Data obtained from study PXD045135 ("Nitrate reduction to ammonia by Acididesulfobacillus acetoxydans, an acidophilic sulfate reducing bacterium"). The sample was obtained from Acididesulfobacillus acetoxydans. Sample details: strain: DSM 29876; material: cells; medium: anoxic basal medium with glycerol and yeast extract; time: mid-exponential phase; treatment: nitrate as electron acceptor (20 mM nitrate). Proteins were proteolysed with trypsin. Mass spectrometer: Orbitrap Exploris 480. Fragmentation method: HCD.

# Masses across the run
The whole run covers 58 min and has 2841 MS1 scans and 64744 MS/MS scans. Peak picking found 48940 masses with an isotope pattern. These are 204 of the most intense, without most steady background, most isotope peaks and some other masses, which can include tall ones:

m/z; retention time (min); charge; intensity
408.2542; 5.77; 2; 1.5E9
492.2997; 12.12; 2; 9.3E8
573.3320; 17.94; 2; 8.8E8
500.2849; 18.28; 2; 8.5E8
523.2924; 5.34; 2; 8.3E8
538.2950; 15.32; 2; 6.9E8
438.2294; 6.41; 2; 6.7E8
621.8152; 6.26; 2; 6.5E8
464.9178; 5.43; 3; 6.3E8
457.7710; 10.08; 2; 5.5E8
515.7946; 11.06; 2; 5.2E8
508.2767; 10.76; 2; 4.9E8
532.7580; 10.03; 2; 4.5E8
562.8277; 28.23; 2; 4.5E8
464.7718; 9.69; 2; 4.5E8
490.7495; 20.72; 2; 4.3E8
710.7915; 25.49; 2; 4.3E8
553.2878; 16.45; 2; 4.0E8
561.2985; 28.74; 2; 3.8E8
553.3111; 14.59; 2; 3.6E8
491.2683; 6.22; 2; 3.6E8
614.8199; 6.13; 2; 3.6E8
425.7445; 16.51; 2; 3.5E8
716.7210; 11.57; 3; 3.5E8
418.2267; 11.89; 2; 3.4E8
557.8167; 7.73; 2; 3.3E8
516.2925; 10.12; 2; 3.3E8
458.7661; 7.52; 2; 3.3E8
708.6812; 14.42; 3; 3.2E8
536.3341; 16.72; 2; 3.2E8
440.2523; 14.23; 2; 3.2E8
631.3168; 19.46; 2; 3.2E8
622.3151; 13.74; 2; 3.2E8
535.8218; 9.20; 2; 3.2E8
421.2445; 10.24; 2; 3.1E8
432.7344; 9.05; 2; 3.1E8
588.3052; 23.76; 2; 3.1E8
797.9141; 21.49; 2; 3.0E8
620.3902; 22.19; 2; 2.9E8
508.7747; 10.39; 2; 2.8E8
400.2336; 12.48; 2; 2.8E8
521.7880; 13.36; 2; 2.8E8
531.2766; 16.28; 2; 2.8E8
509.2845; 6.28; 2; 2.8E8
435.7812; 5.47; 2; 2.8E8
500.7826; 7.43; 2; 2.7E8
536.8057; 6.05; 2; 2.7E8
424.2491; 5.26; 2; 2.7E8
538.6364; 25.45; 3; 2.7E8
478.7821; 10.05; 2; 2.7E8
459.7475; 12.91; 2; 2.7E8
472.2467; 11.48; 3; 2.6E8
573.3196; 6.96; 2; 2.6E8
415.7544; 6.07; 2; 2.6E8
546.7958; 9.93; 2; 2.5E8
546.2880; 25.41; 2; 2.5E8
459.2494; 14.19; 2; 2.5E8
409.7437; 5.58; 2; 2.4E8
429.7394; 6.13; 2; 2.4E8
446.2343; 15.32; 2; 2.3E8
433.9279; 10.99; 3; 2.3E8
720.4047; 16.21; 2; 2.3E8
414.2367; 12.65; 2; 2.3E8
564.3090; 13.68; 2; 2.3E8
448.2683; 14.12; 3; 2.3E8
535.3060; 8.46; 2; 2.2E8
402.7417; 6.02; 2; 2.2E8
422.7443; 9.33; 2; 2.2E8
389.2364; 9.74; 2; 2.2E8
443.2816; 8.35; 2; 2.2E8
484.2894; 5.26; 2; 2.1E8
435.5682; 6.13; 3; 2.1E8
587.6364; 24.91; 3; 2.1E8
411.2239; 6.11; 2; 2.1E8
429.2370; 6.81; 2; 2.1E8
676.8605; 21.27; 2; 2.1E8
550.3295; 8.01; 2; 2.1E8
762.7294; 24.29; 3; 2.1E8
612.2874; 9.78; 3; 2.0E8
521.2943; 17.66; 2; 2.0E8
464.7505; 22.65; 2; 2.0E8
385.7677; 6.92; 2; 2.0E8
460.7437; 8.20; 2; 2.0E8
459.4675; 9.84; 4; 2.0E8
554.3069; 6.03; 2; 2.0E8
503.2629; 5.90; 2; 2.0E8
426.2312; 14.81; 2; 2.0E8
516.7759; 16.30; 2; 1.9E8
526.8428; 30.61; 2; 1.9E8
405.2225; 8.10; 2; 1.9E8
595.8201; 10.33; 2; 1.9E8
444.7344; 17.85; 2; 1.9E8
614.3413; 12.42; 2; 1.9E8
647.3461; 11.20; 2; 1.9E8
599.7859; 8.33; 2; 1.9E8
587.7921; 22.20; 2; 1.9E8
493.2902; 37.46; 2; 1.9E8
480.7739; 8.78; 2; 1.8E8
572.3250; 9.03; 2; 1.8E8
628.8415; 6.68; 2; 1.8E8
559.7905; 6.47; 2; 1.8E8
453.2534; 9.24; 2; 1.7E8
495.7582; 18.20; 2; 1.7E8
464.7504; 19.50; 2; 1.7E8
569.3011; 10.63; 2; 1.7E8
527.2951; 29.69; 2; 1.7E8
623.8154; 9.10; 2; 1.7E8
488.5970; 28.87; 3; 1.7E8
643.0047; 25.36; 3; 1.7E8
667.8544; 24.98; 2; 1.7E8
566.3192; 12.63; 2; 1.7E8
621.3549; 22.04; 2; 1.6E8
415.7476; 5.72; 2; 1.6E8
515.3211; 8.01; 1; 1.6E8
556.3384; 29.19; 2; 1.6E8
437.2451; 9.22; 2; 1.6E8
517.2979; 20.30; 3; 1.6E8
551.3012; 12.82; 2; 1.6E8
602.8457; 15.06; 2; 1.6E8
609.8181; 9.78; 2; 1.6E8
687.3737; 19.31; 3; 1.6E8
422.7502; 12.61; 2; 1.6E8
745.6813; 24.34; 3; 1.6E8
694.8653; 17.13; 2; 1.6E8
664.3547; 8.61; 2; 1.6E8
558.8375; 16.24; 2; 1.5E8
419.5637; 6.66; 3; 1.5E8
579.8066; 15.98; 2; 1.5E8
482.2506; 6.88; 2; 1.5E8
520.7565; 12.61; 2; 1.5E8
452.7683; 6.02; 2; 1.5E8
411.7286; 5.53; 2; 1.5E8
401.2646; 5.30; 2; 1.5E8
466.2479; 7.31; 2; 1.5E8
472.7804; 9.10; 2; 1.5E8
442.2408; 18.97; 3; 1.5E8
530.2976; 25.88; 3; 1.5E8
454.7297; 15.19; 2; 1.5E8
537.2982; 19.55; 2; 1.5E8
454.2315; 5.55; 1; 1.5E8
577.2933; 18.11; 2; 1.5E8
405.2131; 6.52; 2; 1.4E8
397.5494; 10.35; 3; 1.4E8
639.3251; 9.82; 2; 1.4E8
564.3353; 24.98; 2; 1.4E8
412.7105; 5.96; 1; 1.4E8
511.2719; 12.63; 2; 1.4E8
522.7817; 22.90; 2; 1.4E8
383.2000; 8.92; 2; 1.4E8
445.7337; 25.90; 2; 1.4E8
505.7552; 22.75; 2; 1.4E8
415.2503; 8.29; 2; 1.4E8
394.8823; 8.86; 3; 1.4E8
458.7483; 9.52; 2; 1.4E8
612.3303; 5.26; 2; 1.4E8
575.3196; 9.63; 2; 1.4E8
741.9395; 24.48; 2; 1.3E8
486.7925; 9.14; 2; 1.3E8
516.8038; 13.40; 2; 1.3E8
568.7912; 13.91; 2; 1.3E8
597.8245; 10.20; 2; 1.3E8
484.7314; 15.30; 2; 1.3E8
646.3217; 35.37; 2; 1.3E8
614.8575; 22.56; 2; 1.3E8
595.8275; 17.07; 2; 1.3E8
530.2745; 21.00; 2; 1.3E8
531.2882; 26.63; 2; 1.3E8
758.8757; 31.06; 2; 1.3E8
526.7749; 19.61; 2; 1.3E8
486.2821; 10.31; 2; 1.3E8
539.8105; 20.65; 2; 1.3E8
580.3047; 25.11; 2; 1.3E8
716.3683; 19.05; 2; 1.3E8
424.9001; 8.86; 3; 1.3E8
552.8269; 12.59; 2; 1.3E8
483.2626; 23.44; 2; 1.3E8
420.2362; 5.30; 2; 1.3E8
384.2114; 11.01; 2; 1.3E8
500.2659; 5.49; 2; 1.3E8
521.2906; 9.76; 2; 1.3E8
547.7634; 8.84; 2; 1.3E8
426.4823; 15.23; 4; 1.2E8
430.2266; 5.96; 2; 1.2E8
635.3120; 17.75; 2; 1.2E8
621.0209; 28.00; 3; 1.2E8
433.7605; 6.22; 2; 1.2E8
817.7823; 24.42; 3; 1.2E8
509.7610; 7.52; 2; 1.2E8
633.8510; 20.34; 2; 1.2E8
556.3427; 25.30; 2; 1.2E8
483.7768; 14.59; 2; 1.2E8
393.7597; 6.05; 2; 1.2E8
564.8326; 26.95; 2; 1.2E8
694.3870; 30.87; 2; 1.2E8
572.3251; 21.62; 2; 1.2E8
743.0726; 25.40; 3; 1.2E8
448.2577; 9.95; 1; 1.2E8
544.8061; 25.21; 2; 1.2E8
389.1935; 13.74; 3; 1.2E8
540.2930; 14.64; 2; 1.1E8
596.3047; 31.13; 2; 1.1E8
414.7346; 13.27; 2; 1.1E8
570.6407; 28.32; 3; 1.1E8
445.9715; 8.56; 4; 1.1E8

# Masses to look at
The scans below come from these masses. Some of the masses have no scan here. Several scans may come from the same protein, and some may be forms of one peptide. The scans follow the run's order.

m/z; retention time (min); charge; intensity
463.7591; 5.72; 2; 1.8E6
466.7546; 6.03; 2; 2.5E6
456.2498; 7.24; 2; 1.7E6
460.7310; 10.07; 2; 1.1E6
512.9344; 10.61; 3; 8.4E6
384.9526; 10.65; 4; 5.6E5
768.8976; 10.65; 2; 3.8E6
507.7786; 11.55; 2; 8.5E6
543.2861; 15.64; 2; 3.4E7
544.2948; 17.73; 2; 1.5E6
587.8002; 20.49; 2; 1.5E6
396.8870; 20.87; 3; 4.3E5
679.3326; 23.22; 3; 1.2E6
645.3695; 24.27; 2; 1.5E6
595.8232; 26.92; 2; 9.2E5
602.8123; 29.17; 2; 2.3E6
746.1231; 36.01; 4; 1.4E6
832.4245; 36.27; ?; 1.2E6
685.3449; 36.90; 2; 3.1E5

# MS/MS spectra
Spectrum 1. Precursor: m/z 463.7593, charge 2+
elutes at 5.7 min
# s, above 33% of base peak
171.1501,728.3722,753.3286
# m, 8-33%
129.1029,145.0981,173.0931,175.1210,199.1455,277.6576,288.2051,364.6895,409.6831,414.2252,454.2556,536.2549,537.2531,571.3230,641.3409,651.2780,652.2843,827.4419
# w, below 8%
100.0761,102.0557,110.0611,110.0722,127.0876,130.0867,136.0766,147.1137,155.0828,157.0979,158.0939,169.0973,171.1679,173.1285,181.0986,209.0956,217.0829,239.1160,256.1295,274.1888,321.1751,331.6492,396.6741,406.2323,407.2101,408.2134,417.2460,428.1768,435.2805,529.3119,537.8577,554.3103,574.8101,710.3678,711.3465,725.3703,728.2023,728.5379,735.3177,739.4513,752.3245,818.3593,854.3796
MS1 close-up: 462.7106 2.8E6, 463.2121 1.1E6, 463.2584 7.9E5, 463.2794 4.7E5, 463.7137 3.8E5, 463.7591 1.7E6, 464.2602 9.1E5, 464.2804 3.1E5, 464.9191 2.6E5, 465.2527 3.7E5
Rank 1: VVSSHELR (very high)
From: Glycosyl transferase, family 1 (DEACI_0193, A0A8S0XUM2)
What each peak is:
ion	m/z
immonium E	102.0557
immonium H	110.0722
y(1)-NH3	158.0939
a(2)	171.1501
y(1)	175.1210
b(2)	199.1455
y(4)++	277.6576
y(2)	288.2051
y(5)++	321.1751
y(6)++	364.6895
y(7)++	414.2252
y(3)	417.2460
y(4)	554.3103
y(5)	641.3409
y(6)-H2O	710.3678
y(6)-NH3	711.3465
y(6)	728.3722
y(7)	827.4419
Apparently also in the isolation window: ATTDETMR [z=2] - b(2) 173.0931, y(3) 407.2101, y(4) 536.2549, y(5) 651.2780, y(6) 752.3245

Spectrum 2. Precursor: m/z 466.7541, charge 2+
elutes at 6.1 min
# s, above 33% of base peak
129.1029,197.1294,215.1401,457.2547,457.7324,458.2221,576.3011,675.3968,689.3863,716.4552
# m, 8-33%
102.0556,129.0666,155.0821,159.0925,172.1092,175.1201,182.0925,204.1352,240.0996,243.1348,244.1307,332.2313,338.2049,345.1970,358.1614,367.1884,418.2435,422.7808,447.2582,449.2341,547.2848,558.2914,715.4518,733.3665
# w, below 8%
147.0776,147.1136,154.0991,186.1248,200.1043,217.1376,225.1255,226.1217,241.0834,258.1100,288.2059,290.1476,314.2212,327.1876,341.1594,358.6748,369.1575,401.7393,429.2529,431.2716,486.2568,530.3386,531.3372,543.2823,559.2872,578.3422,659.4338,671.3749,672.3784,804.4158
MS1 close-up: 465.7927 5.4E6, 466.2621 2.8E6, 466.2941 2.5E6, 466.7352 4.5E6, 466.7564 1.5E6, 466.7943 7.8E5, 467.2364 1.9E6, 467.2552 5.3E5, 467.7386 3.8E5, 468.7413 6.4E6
Rank 1: EQPFAGKR (high)
From: Adenosylhomocysteinase (ahcY, A0A8S0W2Z2)
What each peak is:
ion	m/z
a(1)	102.0556
y(1)	175.1201
b(2)-H2O	240.0996
b(2)-NH3	241.0834
b(2)	258.1100
y(6)++	338.2049
y(4)	431.2716
y(5)	578.3422
y(6)	675.3968

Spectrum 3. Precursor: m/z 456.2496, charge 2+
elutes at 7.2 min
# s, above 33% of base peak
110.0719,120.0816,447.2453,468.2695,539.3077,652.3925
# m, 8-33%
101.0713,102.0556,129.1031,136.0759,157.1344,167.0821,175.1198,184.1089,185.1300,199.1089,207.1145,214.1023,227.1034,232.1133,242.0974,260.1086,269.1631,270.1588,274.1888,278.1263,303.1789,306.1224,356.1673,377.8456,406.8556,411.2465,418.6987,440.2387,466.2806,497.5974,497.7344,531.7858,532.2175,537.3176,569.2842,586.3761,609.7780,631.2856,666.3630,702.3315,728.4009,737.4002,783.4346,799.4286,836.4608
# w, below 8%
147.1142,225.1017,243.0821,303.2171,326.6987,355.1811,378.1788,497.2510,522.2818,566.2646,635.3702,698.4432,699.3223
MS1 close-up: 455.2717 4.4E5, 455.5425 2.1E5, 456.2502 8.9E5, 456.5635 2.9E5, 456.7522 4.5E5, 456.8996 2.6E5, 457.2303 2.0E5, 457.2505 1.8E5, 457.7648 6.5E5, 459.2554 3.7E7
Rank 1: QMLAGHVR (very high)
From: ParE toxin of type II toxin-antitoxin system, parDE (DEACI_2611, A0A8S0WZL2)
What each peak is:
ion	m/z
a(1)	101.0713
immonium H	110.0719
internal LA-CO	157.1344
y(1)	175.1198
internal LA	185.1300
a(2)	232.1133
b(2)-H2O	242.0974
b(2)-NH3	243.0821
b(2)	260.1086
y(5)++	270.1588
y(2)	274.1888
y(6)++	326.6987
b(3)-H2O	355.1811
b(3)-NH3	356.1673
y(3)	411.2465
precursor-H2O++	447.2453
y(4)	468.2695
y(5)-NH3	522.2818
y(5)	539.3077
y(6)-NH3	635.3702
y(6)	652.3925
y(7)	783.4346

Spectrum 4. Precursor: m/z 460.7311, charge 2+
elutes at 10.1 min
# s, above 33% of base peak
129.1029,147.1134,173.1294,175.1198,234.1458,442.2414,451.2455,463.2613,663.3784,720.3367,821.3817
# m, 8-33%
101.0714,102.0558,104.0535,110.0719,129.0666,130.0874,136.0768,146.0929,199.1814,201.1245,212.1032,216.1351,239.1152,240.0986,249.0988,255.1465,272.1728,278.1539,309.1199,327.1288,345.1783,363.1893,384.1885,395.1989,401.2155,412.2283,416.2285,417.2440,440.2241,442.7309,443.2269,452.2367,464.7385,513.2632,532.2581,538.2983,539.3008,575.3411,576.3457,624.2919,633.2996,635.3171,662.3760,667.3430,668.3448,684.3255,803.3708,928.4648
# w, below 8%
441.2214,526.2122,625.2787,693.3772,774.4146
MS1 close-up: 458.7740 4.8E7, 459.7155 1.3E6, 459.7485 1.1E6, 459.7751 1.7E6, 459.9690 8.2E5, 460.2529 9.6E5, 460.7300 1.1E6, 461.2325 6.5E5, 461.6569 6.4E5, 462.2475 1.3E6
Rank 1: SLSTMPER (very high)
From: ParE toxin of type II toxin-antitoxin system, parDE (DEACI_2611, A0A8S0WZL2)
What each peak is:
ion	m/z
immonium E	102.0558
immonium M	104.0535
a(2)	173.1294
y(1)	175.1198
b(2)	201.1245
y(3)-NH3	384.1885
y(3)	401.2155
y(4)	532.2581
y(5)	633.2996
y(6)	720.3367

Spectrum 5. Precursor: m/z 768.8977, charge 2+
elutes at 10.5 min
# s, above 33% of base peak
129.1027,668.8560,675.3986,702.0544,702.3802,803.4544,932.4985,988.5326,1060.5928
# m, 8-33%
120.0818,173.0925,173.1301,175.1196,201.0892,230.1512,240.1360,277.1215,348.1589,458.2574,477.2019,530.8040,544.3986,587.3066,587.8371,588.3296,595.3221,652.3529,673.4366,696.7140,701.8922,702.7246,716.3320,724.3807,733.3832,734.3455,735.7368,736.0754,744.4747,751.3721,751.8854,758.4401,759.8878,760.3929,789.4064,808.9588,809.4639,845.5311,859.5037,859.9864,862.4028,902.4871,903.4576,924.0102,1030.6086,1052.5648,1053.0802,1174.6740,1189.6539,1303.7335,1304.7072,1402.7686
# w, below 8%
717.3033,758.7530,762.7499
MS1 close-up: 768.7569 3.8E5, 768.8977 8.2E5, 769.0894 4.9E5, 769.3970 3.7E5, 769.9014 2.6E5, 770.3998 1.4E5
Relative to scan 2, this peptide measures about 604.29 Da heavier. Shared peaks include scan 2's y(1) and y(6). Moved by the same mass: scan 2's b(2) to 862.4028 (b(7) here).
Rank 1: AEFEKEQPFAGKR (very high)
From: Adenosylhomocysteinase (ahcY, A0A8S0W2Z2)
What each peak is:
ion	m/z
immonium F	120.0818
a(2)	173.0925
y(1)	175.1196
b(2)	201.0892
internal EF	277.1215
b(3)	348.1589
b(4)	477.2019
y(9)++	530.8040
y(10)++	595.3221
y(11)++	668.8560
y(6)	675.3986
b(6)-H2O	716.3320
b(6)-NH3	717.3033
y(12)-H2O++	724.3807
y(12)++	733.3832
b(6)	734.3455
precursor-H2O++	759.8878
precursor-NH3++	760.3929
y(7)	803.4544
b(7)	862.4028
y(8)	932.4985
y(9)	1060.5928
y(10)	1189.6539
Apparently also in the isolation window: VTKEETTIVEGSGQTAEIKKR [z=3] - y(4) 544.3986, b(5) 587.3066, y(5) 673.4366, y(6) 744.4747, b(7) 789.4064, y(7) 845.5311, b(8) 902.4871, y(9) 1030.6086, y(13) 1402.7686

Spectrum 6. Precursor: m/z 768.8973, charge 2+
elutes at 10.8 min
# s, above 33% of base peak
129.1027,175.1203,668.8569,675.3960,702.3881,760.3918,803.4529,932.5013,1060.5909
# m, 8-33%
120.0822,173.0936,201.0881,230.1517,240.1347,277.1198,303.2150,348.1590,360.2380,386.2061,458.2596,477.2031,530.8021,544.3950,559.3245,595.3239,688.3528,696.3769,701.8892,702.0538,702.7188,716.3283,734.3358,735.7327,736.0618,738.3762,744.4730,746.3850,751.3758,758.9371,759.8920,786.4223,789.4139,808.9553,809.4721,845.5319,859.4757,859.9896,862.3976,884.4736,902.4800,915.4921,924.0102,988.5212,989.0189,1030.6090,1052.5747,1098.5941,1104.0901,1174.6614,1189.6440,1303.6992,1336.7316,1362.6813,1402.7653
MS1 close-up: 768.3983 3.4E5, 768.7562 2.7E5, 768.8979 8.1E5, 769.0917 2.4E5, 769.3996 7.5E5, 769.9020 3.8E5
The same precursor as scan 5 and at about the same time. Recurring here: scan 5's y(6), y(7), y(8), y(9), y(9)++, y(10), y(10)++ and y(11)++.
Rank 1: AEFEKEQPFAGKR (very high)
From: Adenosylhomocysteinase (ahcY, A0A8S0W2Z2)
What each peak is:
ion	m/z
immonium F	120.0822
a(2)	173.0936
y(1)	175.1203
b(2)	201.0881
internal EF	277.1198
y(2)	303.2150
b(3)	348.1590
y(3)	360.2380
internal KEQ	386.2061
b(4)	477.2031
y(9)++	530.8021
y(10)++	595.3239
y(11)++	668.8569
y(6)	675.3960
b(6)-H2O	716.3283
b(6)	734.3358
precursor-H2O++	759.8920
precursor-NH3++	760.3918
y(7)-NH3	786.4223
y(7)	803.4529
b(7)	862.3976
y(8)	932.5013
y(9)	1060.5909
y(10)	1189.6440
y(11)	1336.7316
b(12)	1362.6813
Apparently also in the isolation window: VTKEETTIVEGSGQTAEIKKR [z=3] - y(4) 544.3950, b(6) 688.3528, y(6) 744.4730, y(7) 845.5319, y(9) 1030.6090, y(11) 1174.6614, y(12) 1303.6992, y(13) 1402.7653

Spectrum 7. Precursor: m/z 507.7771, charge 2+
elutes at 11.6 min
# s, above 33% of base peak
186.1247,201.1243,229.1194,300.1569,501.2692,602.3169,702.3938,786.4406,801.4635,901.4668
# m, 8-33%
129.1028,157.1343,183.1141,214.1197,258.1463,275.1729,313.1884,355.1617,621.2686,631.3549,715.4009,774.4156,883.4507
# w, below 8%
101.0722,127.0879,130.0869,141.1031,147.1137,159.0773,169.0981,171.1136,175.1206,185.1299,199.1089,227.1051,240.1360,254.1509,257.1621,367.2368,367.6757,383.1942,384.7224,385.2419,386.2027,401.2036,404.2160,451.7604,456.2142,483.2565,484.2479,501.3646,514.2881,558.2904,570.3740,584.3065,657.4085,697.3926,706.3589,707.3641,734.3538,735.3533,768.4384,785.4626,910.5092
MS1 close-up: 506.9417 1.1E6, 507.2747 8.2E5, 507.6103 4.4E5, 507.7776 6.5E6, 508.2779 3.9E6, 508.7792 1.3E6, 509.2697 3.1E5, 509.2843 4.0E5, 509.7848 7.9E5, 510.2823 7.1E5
Rank 1: IDALTPEQK (very high)
From: Adenosylhomocysteinase (ahcY, A0A8S0W2Z2)
What each peak is:
ion	m/z
immonium Q	101.0722
y(1)-H2O	129.1028
y(1)-NH3	130.0869
y(1)	147.1137
internal AL-CO	157.1343
internal TP-CO	171.1136
internal AL	185.1299
internal TP	199.1089
a(2)	201.1243
internal PE	227.1051
b(2)	229.1194
y(2)-H2O	257.1621
y(2)-NH3	258.1463
y(2)	275.1729
b(3)	300.1569
internal PEQ	355.1617
y(7)-H2O++	384.7224
y(3)-H2O	386.2027
internal DALT	401.2036
y(3)	404.2160
internal TPEQ	456.2142
y(4)-H2O	483.2565
y(4)-NH3	484.2479
y(4)	501.2692
b(5)	514.2881
y(5)-H2O	584.3065
y(5)	602.3169
y(6)-H2O	697.3926
y(6)	715.4009
y(7)	786.4406
y(8)-H2O	883.4507
y(8)	901.4668
Apparently also in the isolation window: NVVAGSLAQR [z=2] - y(1) 175.1206, b(2) 214.1197, b(3) 313.1884, y(6) 631.3549, y(7) 702.3938, y(8) 801.4635

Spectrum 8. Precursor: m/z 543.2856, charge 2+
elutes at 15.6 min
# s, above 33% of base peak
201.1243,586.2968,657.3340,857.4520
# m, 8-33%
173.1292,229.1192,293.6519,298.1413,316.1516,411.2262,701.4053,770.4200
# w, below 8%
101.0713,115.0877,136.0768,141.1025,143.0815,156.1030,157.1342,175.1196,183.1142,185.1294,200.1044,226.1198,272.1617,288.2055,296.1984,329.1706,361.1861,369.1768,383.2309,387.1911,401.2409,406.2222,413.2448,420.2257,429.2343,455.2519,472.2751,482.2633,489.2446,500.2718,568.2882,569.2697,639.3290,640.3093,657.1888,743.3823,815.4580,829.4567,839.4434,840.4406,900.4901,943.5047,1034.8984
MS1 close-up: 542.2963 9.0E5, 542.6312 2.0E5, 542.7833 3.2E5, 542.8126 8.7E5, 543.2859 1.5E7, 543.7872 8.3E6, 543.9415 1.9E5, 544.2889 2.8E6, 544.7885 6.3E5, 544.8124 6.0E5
Rank 1: DISLAPQGER (very high)
From: Adenosylhomocysteinase (ahcY, A0A8S0W2Z2)
What each peak is:
ion	m/z
immonium Q	101.0713
internal LA-CO	157.1342
y(1)	175.1196
internal LA	185.1294
a(2)	201.1243
internal PQ	226.1198
b(2)	229.1192
internal SLA	272.1617
y(5)++	293.6519
b(3)-H2O	298.1413
b(3)	316.1516
y(6)++	329.1706
y(3)	361.1861
a(4)	401.2409
b(4)-H2O	411.2262
y(8)-H2O++	420.2257
b(4)	429.2343
a(5)	472.2751
b(5)-H2O	482.2633
y(4)	489.2446
b(5)	500.2718
y(5)-H2O	568.2882
y(5)-NH3	569.2697
y(5)	586.2968
y(6)-H2O	639.3290
y(6)-NH3	640.3093
y(6)	657.3340
y(7)	770.4200
y(8)-H2O	839.4434
y(8)-H2O 13C	840.4406
y(8)	857.4520

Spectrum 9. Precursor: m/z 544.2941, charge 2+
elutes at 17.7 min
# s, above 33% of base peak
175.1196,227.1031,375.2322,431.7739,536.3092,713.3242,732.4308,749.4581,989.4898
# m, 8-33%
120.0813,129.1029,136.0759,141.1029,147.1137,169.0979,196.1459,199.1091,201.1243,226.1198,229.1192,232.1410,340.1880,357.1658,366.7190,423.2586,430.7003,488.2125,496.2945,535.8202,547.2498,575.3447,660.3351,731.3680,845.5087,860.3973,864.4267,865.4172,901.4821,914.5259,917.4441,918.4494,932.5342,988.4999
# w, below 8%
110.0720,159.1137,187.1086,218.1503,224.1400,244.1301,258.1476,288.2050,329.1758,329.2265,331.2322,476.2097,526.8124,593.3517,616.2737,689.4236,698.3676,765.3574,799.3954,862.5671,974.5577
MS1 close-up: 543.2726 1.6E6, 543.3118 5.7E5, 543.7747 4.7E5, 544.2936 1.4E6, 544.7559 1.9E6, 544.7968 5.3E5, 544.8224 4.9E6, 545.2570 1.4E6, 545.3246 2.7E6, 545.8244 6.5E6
Rank 1: VSGLALAEDGR (very high)
From: 1-acylglycerophosphocholine O-acyltransferase (DEACI_0621, A0A8S0XB35)
What each peak is:
ion	m/z
a(2)	159.1137
b(2)-H2O	169.0979
y(1)	175.1196
b(2)	187.1086
b(3)-H2O	226.1198
y(2)	232.1410
b(3)	244.1301
y(4)	476.2097
y(5)	547.2498
y(6)	660.3351
y(7)	731.3680
y(9)	901.4821
y(10)	988.4999
Apparently also in the isolation window: DIFPQTSSHG [z=2] - b(2) 229.1192, y(5) 488.2125, y(6) 616.2737, y(7) 713.3242, y(8) 860.3973

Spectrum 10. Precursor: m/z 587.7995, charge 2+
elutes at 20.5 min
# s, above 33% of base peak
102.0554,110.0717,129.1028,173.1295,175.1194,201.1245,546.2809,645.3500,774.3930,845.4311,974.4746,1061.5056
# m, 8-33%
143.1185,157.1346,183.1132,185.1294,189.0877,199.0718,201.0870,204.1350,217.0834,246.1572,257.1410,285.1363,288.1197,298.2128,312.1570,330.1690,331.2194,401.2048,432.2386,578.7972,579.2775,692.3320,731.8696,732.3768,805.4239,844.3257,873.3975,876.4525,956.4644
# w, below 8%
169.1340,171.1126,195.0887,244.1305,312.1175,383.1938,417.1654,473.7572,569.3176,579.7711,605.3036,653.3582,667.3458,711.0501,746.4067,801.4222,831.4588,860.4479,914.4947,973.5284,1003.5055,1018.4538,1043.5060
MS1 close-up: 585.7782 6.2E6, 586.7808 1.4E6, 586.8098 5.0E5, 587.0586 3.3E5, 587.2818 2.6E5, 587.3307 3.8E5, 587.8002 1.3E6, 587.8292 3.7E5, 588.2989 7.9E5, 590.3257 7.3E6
Rank 1: LSEAEVNWAR (very high)
From: 1-acylglycerophosphocholine O-acyltransferase (DEACI_0621, A0A8S0XB35)
What each peak is:
ion	m/z
immonium E	102.0554
a(2)	173.1295
y(1)	175.1194
b(2)-H2O	183.1132
internal SE-CO	189.0877
internal SE-H2O	199.0718
internal EA	201.0870
b(2)	201.1245
internal SE	217.0834
y(2)	246.1572
internal SEA	288.1197
b(3)-H2O	312.1570
b(3)	330.1690
b(4)-H2O	383.1938
b(4)	401.2048
internal SEAE	417.1654
y(3)	432.2386
y(4)	546.2809
precursor-H2O++	578.7972
y(5)	645.3500
y(6)	774.3930
y(7)	845.4311
y(8)-H2O	956.4644
y(8)	974.4746
y(9)	1061.5056
Apparently also in the isolation window: AILALSSATNGR [z=2] - b(2) 185.1294, b(3) 298.2128, y(6) 605.3036, y(7) 692.3320, y(8) 805.4239, y(9) 876.4525

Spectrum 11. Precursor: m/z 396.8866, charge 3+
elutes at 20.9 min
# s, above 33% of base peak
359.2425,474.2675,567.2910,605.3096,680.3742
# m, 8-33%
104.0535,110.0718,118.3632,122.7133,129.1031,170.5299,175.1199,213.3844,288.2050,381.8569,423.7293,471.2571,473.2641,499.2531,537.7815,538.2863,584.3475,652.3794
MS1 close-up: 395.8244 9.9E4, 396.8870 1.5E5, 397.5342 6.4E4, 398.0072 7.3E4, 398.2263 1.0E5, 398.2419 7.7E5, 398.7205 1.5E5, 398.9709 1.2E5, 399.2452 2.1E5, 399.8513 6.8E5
Rank 1: IKNDLMDAIR (very high)
From: ParE toxin of type II toxin-antitoxin system, parDE (DEACI_2611, A0A8S0WZL2)
What each peak is:
ion	m/z
immonium M	104.0535
y(1)	175.1199
y(2)	288.2050
y(3)	359.2425
b(4)	471.2571
y(4)	474.2675
b(9)-NH3++	499.2531
y(9)++	538.2863
b(5)	584.3475
y(5)	605.3096

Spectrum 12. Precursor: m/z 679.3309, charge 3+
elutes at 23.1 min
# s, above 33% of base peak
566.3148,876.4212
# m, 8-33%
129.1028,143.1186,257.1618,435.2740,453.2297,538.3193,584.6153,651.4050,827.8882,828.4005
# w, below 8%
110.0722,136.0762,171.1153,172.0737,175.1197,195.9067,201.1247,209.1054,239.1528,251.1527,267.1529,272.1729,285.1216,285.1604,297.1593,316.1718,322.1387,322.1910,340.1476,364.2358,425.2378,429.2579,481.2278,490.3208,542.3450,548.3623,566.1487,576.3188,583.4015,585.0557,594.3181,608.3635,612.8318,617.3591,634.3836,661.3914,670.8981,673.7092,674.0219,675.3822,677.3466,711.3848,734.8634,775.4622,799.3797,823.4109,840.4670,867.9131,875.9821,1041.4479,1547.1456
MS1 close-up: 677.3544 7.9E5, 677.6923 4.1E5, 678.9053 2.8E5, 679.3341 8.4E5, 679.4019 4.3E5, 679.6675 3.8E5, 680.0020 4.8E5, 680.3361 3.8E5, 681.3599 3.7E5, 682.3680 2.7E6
Rank 1: GGGIPGEDEERVEPYYIR (very high)
From: 1-acylglycerophosphocholine O-acyltransferase (DEACI_0621, A0A8S0XB35)
What each peak is:
ion	m/z
immonium Y	136.0762
b(3)	172.0737
y(1)	175.1197
a(4)	257.1618
b(4)	285.1604
y(9)++	612.8318
y(10)++	677.3466
y(5)	711.3848
y(11)++	734.8634
y(12)++	799.3797
y(6)-NH3	823.4109
y(13)++	827.8882
y(14)-NH3++	867.9131
y(14)++	876.4212

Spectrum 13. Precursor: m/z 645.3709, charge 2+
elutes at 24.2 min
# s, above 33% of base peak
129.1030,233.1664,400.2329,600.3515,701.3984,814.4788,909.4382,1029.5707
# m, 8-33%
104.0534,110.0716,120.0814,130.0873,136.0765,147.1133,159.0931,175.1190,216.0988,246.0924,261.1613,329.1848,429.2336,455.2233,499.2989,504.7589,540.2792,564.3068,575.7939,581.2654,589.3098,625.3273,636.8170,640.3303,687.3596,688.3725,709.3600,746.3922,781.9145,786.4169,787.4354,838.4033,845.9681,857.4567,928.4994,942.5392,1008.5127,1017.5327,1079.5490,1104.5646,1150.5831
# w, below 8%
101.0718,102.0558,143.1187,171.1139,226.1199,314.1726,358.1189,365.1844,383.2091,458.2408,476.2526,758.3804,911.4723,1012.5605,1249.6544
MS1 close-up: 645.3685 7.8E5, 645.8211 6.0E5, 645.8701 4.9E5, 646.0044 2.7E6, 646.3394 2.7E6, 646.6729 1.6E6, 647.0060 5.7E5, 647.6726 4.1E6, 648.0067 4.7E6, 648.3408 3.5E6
Rank 1: LFSQLTTVPAGR (very high)
From: Glycosyl transferase, family 1 (DEACI_0193, A0A8S0XUM2)
What each peak is:
ion	m/z
immonium Q	101.0718
immonium F	120.0814
y(1)	175.1190
internal SQ	216.0988
internal PAG	226.1199
a(2)	233.1664
b(2)	261.1613
internal SQL	329.1848
y(4)-NH3	383.2091
y(4)	400.2329
b(4)-H2O	458.2408
b(4)	476.2526
y(5)	499.2989
y(6)	600.3515
y(7)	701.3984
y(8)	814.4788
y(9)	942.5392
y(10)-NH3	1012.5605
y(10)	1029.5707
Apparently also in the isolation window: MNKAELVAAVAEKTDMSK [z=3] - y(1) 147.1133, b(2) 246.0924, y(3) 365.1844, y(5) 581.2654, y(6) 709.3600, b(7) 786.4169, y(7) 838.4033, b(8) 857.4567, y(8) 909.4382, b(9) 928.4994, y(9) 1008.5127, y(10) 1079.5490, y(11) 1150.5831, y(12) 1249.6544

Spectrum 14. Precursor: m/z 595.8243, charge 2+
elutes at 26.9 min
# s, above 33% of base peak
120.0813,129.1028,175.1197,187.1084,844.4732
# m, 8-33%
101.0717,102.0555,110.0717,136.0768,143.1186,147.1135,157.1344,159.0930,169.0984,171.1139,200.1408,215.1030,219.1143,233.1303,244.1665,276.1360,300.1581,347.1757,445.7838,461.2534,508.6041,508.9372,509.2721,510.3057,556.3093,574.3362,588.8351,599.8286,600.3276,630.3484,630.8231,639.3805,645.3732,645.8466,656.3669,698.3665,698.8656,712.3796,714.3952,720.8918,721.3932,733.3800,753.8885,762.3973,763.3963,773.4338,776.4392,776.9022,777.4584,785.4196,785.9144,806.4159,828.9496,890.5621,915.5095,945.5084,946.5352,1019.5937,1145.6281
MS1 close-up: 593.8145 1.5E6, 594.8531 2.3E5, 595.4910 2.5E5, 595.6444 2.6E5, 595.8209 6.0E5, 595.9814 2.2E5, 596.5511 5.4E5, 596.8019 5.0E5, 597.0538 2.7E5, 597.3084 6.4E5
Rank 1: GAFAAQALWQK (very high)
From: 1-acylglycerophosphocholine O-acyltransferase (DEACI_0621, A0A8S0XB35)
What each peak is:
ion	m/z
a(2)	101.0717
immonium F	120.0813
y(1)-H2O	129.1028
y(1)	147.1135
immonium W	159.0930
b(3)	276.1360
b(4)	347.1757
y(3)	461.2534
y(4)	574.3362
y(5)	645.3732
b(8)-H2O	712.3796
y(6)	773.4338
y(7)	844.4732
y(8)	915.5095

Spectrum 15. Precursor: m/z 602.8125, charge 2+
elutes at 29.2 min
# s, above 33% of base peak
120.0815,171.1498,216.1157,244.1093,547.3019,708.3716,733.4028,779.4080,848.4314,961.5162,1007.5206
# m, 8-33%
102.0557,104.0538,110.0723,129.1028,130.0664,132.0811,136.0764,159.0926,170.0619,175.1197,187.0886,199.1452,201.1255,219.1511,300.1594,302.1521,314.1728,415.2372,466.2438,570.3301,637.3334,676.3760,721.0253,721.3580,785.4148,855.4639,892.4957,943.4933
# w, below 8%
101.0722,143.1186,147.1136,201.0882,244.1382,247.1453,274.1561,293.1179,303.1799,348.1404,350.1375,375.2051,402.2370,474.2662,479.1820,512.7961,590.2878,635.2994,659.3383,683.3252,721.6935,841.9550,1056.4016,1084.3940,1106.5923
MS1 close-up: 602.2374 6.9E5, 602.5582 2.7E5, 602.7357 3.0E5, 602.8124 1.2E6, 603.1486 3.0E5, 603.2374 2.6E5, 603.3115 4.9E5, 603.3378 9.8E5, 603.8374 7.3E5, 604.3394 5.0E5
Rank 1: GWLDGPIYQR (very high)
From: Glycosyl transferase, family 1 (DEACI_0193, A0A8S0XUM2)
What each peak is:
ion	m/z
immonium Q	101.0722
immonium Y	136.0764
immonium W	159.0926
y(1)	175.1197
a(2)	216.1157
b(2)	244.1093
y(2)	303.1799
y(3)	466.2438
y(5)	676.3760
y(6)	733.4028
y(7)	848.4314
y(8)	961.5162
Apparently also in the isolation window: VVDLAAYVAER [z=2] - b(2) 199.1452, b(3) 314.1728, y(4) 474.2662, y(5) 637.3334, y(6) 708.3716, y(7) 779.4080, y(8) 892.4957, y(9) 1007.5206, y(10) 1106.5923

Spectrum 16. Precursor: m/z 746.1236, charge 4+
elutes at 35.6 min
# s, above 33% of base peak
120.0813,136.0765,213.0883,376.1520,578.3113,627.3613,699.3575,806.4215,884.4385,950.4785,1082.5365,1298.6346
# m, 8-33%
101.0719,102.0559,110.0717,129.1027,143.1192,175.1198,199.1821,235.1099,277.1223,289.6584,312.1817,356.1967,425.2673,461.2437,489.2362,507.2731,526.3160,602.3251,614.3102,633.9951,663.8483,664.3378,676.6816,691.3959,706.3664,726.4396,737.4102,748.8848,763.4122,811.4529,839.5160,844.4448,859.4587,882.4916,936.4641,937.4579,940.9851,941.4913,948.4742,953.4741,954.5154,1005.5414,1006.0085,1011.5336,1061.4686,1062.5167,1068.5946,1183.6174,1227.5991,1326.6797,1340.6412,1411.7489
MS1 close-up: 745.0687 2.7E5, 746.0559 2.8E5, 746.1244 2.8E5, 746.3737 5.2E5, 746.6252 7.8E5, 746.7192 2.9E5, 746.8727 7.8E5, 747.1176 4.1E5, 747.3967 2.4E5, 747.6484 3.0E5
Rank 1: HIQQALDFEPDYIIDDGGDLVTTIHR (very high)
From: Adenosylhomocysteinase (ahcY, A0A8S0W2Z2)
What each peak is:
ion	m/z
immonium Q	101.0719
immonium E	102.0559
immonium H	110.0717
immonium F	120.0813
immonium Y	136.0765
y(1)	175.1198
internal PD	213.0883
internal FE	277.1223
b(5)++	289.6584
y(2)	312.1817
internal PDY	376.1520
y(3)	425.2673
internal PDYI	489.2362
b(4)	507.2731
y(4)	526.3160
b(5)	578.3113
internal PDYII	602.3251
y(5)	627.3613
y(17)+++	633.9951
b(6)	691.3959
y(13)++	706.3664
y(6)	726.4396
b(7)	806.4215
y(7)	839.5160
y(15)++	844.4448
b(25)+++	936.4641
y(17)-H2O++	941.4913
y(17)++	950.4785
y(18)-H2O++	1006.0085
y(10)	1068.5946
b(9)	1082.5365
y(11)	1183.6174
y(12)	1298.6346
b(24)-H2O++	1326.6797
y(13)	1411.7489
Apparently also in the isolation window: KYLEDLGENYDFVAVDTEAGLEHISR [z=4] - y(7) 811.4529, y(8) 882.4916, b(8) 948.4742, y(9) 1011.5336, b(9) 1062.5167

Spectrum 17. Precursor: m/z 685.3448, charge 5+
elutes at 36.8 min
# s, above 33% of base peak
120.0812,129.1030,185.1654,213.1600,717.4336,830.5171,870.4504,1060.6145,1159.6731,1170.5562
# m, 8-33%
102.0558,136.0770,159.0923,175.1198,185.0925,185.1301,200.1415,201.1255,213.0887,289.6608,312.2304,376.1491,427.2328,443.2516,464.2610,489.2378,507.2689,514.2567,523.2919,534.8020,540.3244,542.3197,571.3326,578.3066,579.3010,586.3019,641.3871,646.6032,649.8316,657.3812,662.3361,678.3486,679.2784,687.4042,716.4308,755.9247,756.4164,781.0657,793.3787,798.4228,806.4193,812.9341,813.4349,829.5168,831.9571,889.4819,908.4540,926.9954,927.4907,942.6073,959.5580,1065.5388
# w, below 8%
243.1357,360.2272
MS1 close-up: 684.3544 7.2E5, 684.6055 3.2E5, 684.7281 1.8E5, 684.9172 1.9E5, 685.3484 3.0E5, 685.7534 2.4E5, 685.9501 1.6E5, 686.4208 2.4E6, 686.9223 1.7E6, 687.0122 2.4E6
Compared with scan 16, the neutral mass is about 441.22 Da heavier. The peaks in common include scan 16's b(4), b(5), b(5)++, b(7) and y(1). Moved by the same mass, divided by the ion's charge: that scan's y(13)++ to 926.9954 (y(16)++ here), y(17)+++ to 781.0657 (y(20)+++ here).
Rank 1: HIQQALDFEPDYIIDDGGDLVTTIHRERR (high)
From: Adenosylhomocysteinase (ahcY, A0A8S0W2Z2)
What each peak is:
ion	m/z
immonium E	102.0558
immonium F	120.0812
immonium Y	136.0770
y(1)	175.1198
b(5)++	289.6608
b(4)	507.2689
y(8)++	534.8020
b(5)	578.3066
y(20)+++	781.0657
b(7)	806.4193
y(14)++	812.9341
y(14)++ 13C	813.4349
y(15)++	870.4504
y(16)++	926.9954
y(16)++ 13C	927.4907
Apparently also in the isolation window: LGANAILGVSLAAAK [z=2] - y(4) 360.2272, b(5) 427.2328, y(8) 716.4308, y(9) 829.5168, y(10) 942.6073

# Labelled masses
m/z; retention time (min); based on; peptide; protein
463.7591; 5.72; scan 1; VVSSHELR; Glycosyl transferase, family 1 (A0A8S0XUM2)
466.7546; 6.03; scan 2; EQPFAGKR; ahcY
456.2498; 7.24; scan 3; QMLAGHVR; ParE toxin of type II toxin-antitoxin system, parDE (A0A8S0WZL2)
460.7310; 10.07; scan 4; SLSTMPER; ParE toxin of type II toxin-antitoxin system, parDE (A0A8S0WZL2)
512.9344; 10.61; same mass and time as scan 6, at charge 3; AEFEKEQPFAGKR; ahcY
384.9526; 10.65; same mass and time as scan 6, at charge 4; AEFEKEQPFAGKR; ahcY
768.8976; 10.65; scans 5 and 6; AEFEKEQPFAGKR; ahcY
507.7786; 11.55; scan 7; IDALTPEQK; ahcY
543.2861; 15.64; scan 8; DISLAPQGER; ahcY
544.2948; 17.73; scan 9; VSGLALAEDGR; 1-acylglycerophosphocholine O-acyltransferase (A0A8S0XB35)
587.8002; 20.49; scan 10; LSEAEVNWAR; 1-acylglycerophosphocholine O-acyltransferase (A0A8S0XB35)
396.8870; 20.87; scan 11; IKNDLMDAIR; ParE toxin of type II toxin-antitoxin system, parDE (A0A8S0WZL2)
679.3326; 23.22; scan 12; GGGIPGEDEERVEPYYIR; 1-acylglycerophosphocholine O-acyltransferase (A0A8S0XB35)
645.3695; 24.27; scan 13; LFSQLTTVPAGR; Glycosyl transferase, family 1 (A0A8S0XUM2)
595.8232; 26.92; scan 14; GAFAAQALWQK; 1-acylglycerophosphocholine O-acyltransferase (A0A8S0XB35)
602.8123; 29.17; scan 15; GWLDGPIYQR; Glycosyl transferase, family 1 (A0A8S0XUM2)
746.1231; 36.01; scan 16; HIQQALDFEPDYIIDDGGDLVTTIHR; ahcY
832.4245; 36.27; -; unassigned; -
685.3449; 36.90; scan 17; HIQQALDFEPDYIIDDGGDLVTTIHRERR; ahcY

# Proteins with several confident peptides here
- Scans 1, 13 and 15: 3 peptides of Glycosyl transferase, family 1 (DEACI_0193, A0A8S0XUM2). These scans cover residues 62-73, 241-250 and 338-345 of its 380 residues.
- Scans 2, 5, 6, 7, 8, 16 and 17: 6 peptides of Adenosylhomocysteinase (ahcY, A0A8S0W2Z2). These scans cover residues 17-26, 43-55, 119-147 and 409-417 of its 425 residues.
- Scans 3, 4 and 11: 3 peptides of ParE toxin of type II toxin-antitoxin system, parDE (DEACI_2611, A0A8S0WZL2). These scans cover residues 17-24 and 37-54 of its 105 residues.
- Scans 9, 10, 12 and 14: 4 peptides of 1-acylglycerophosphocholine O-acyltransferase (DEACI_0621, A0A8S0XB35). These scans cover residues 12-22, 193-203 and 212-239 of its 247 residues.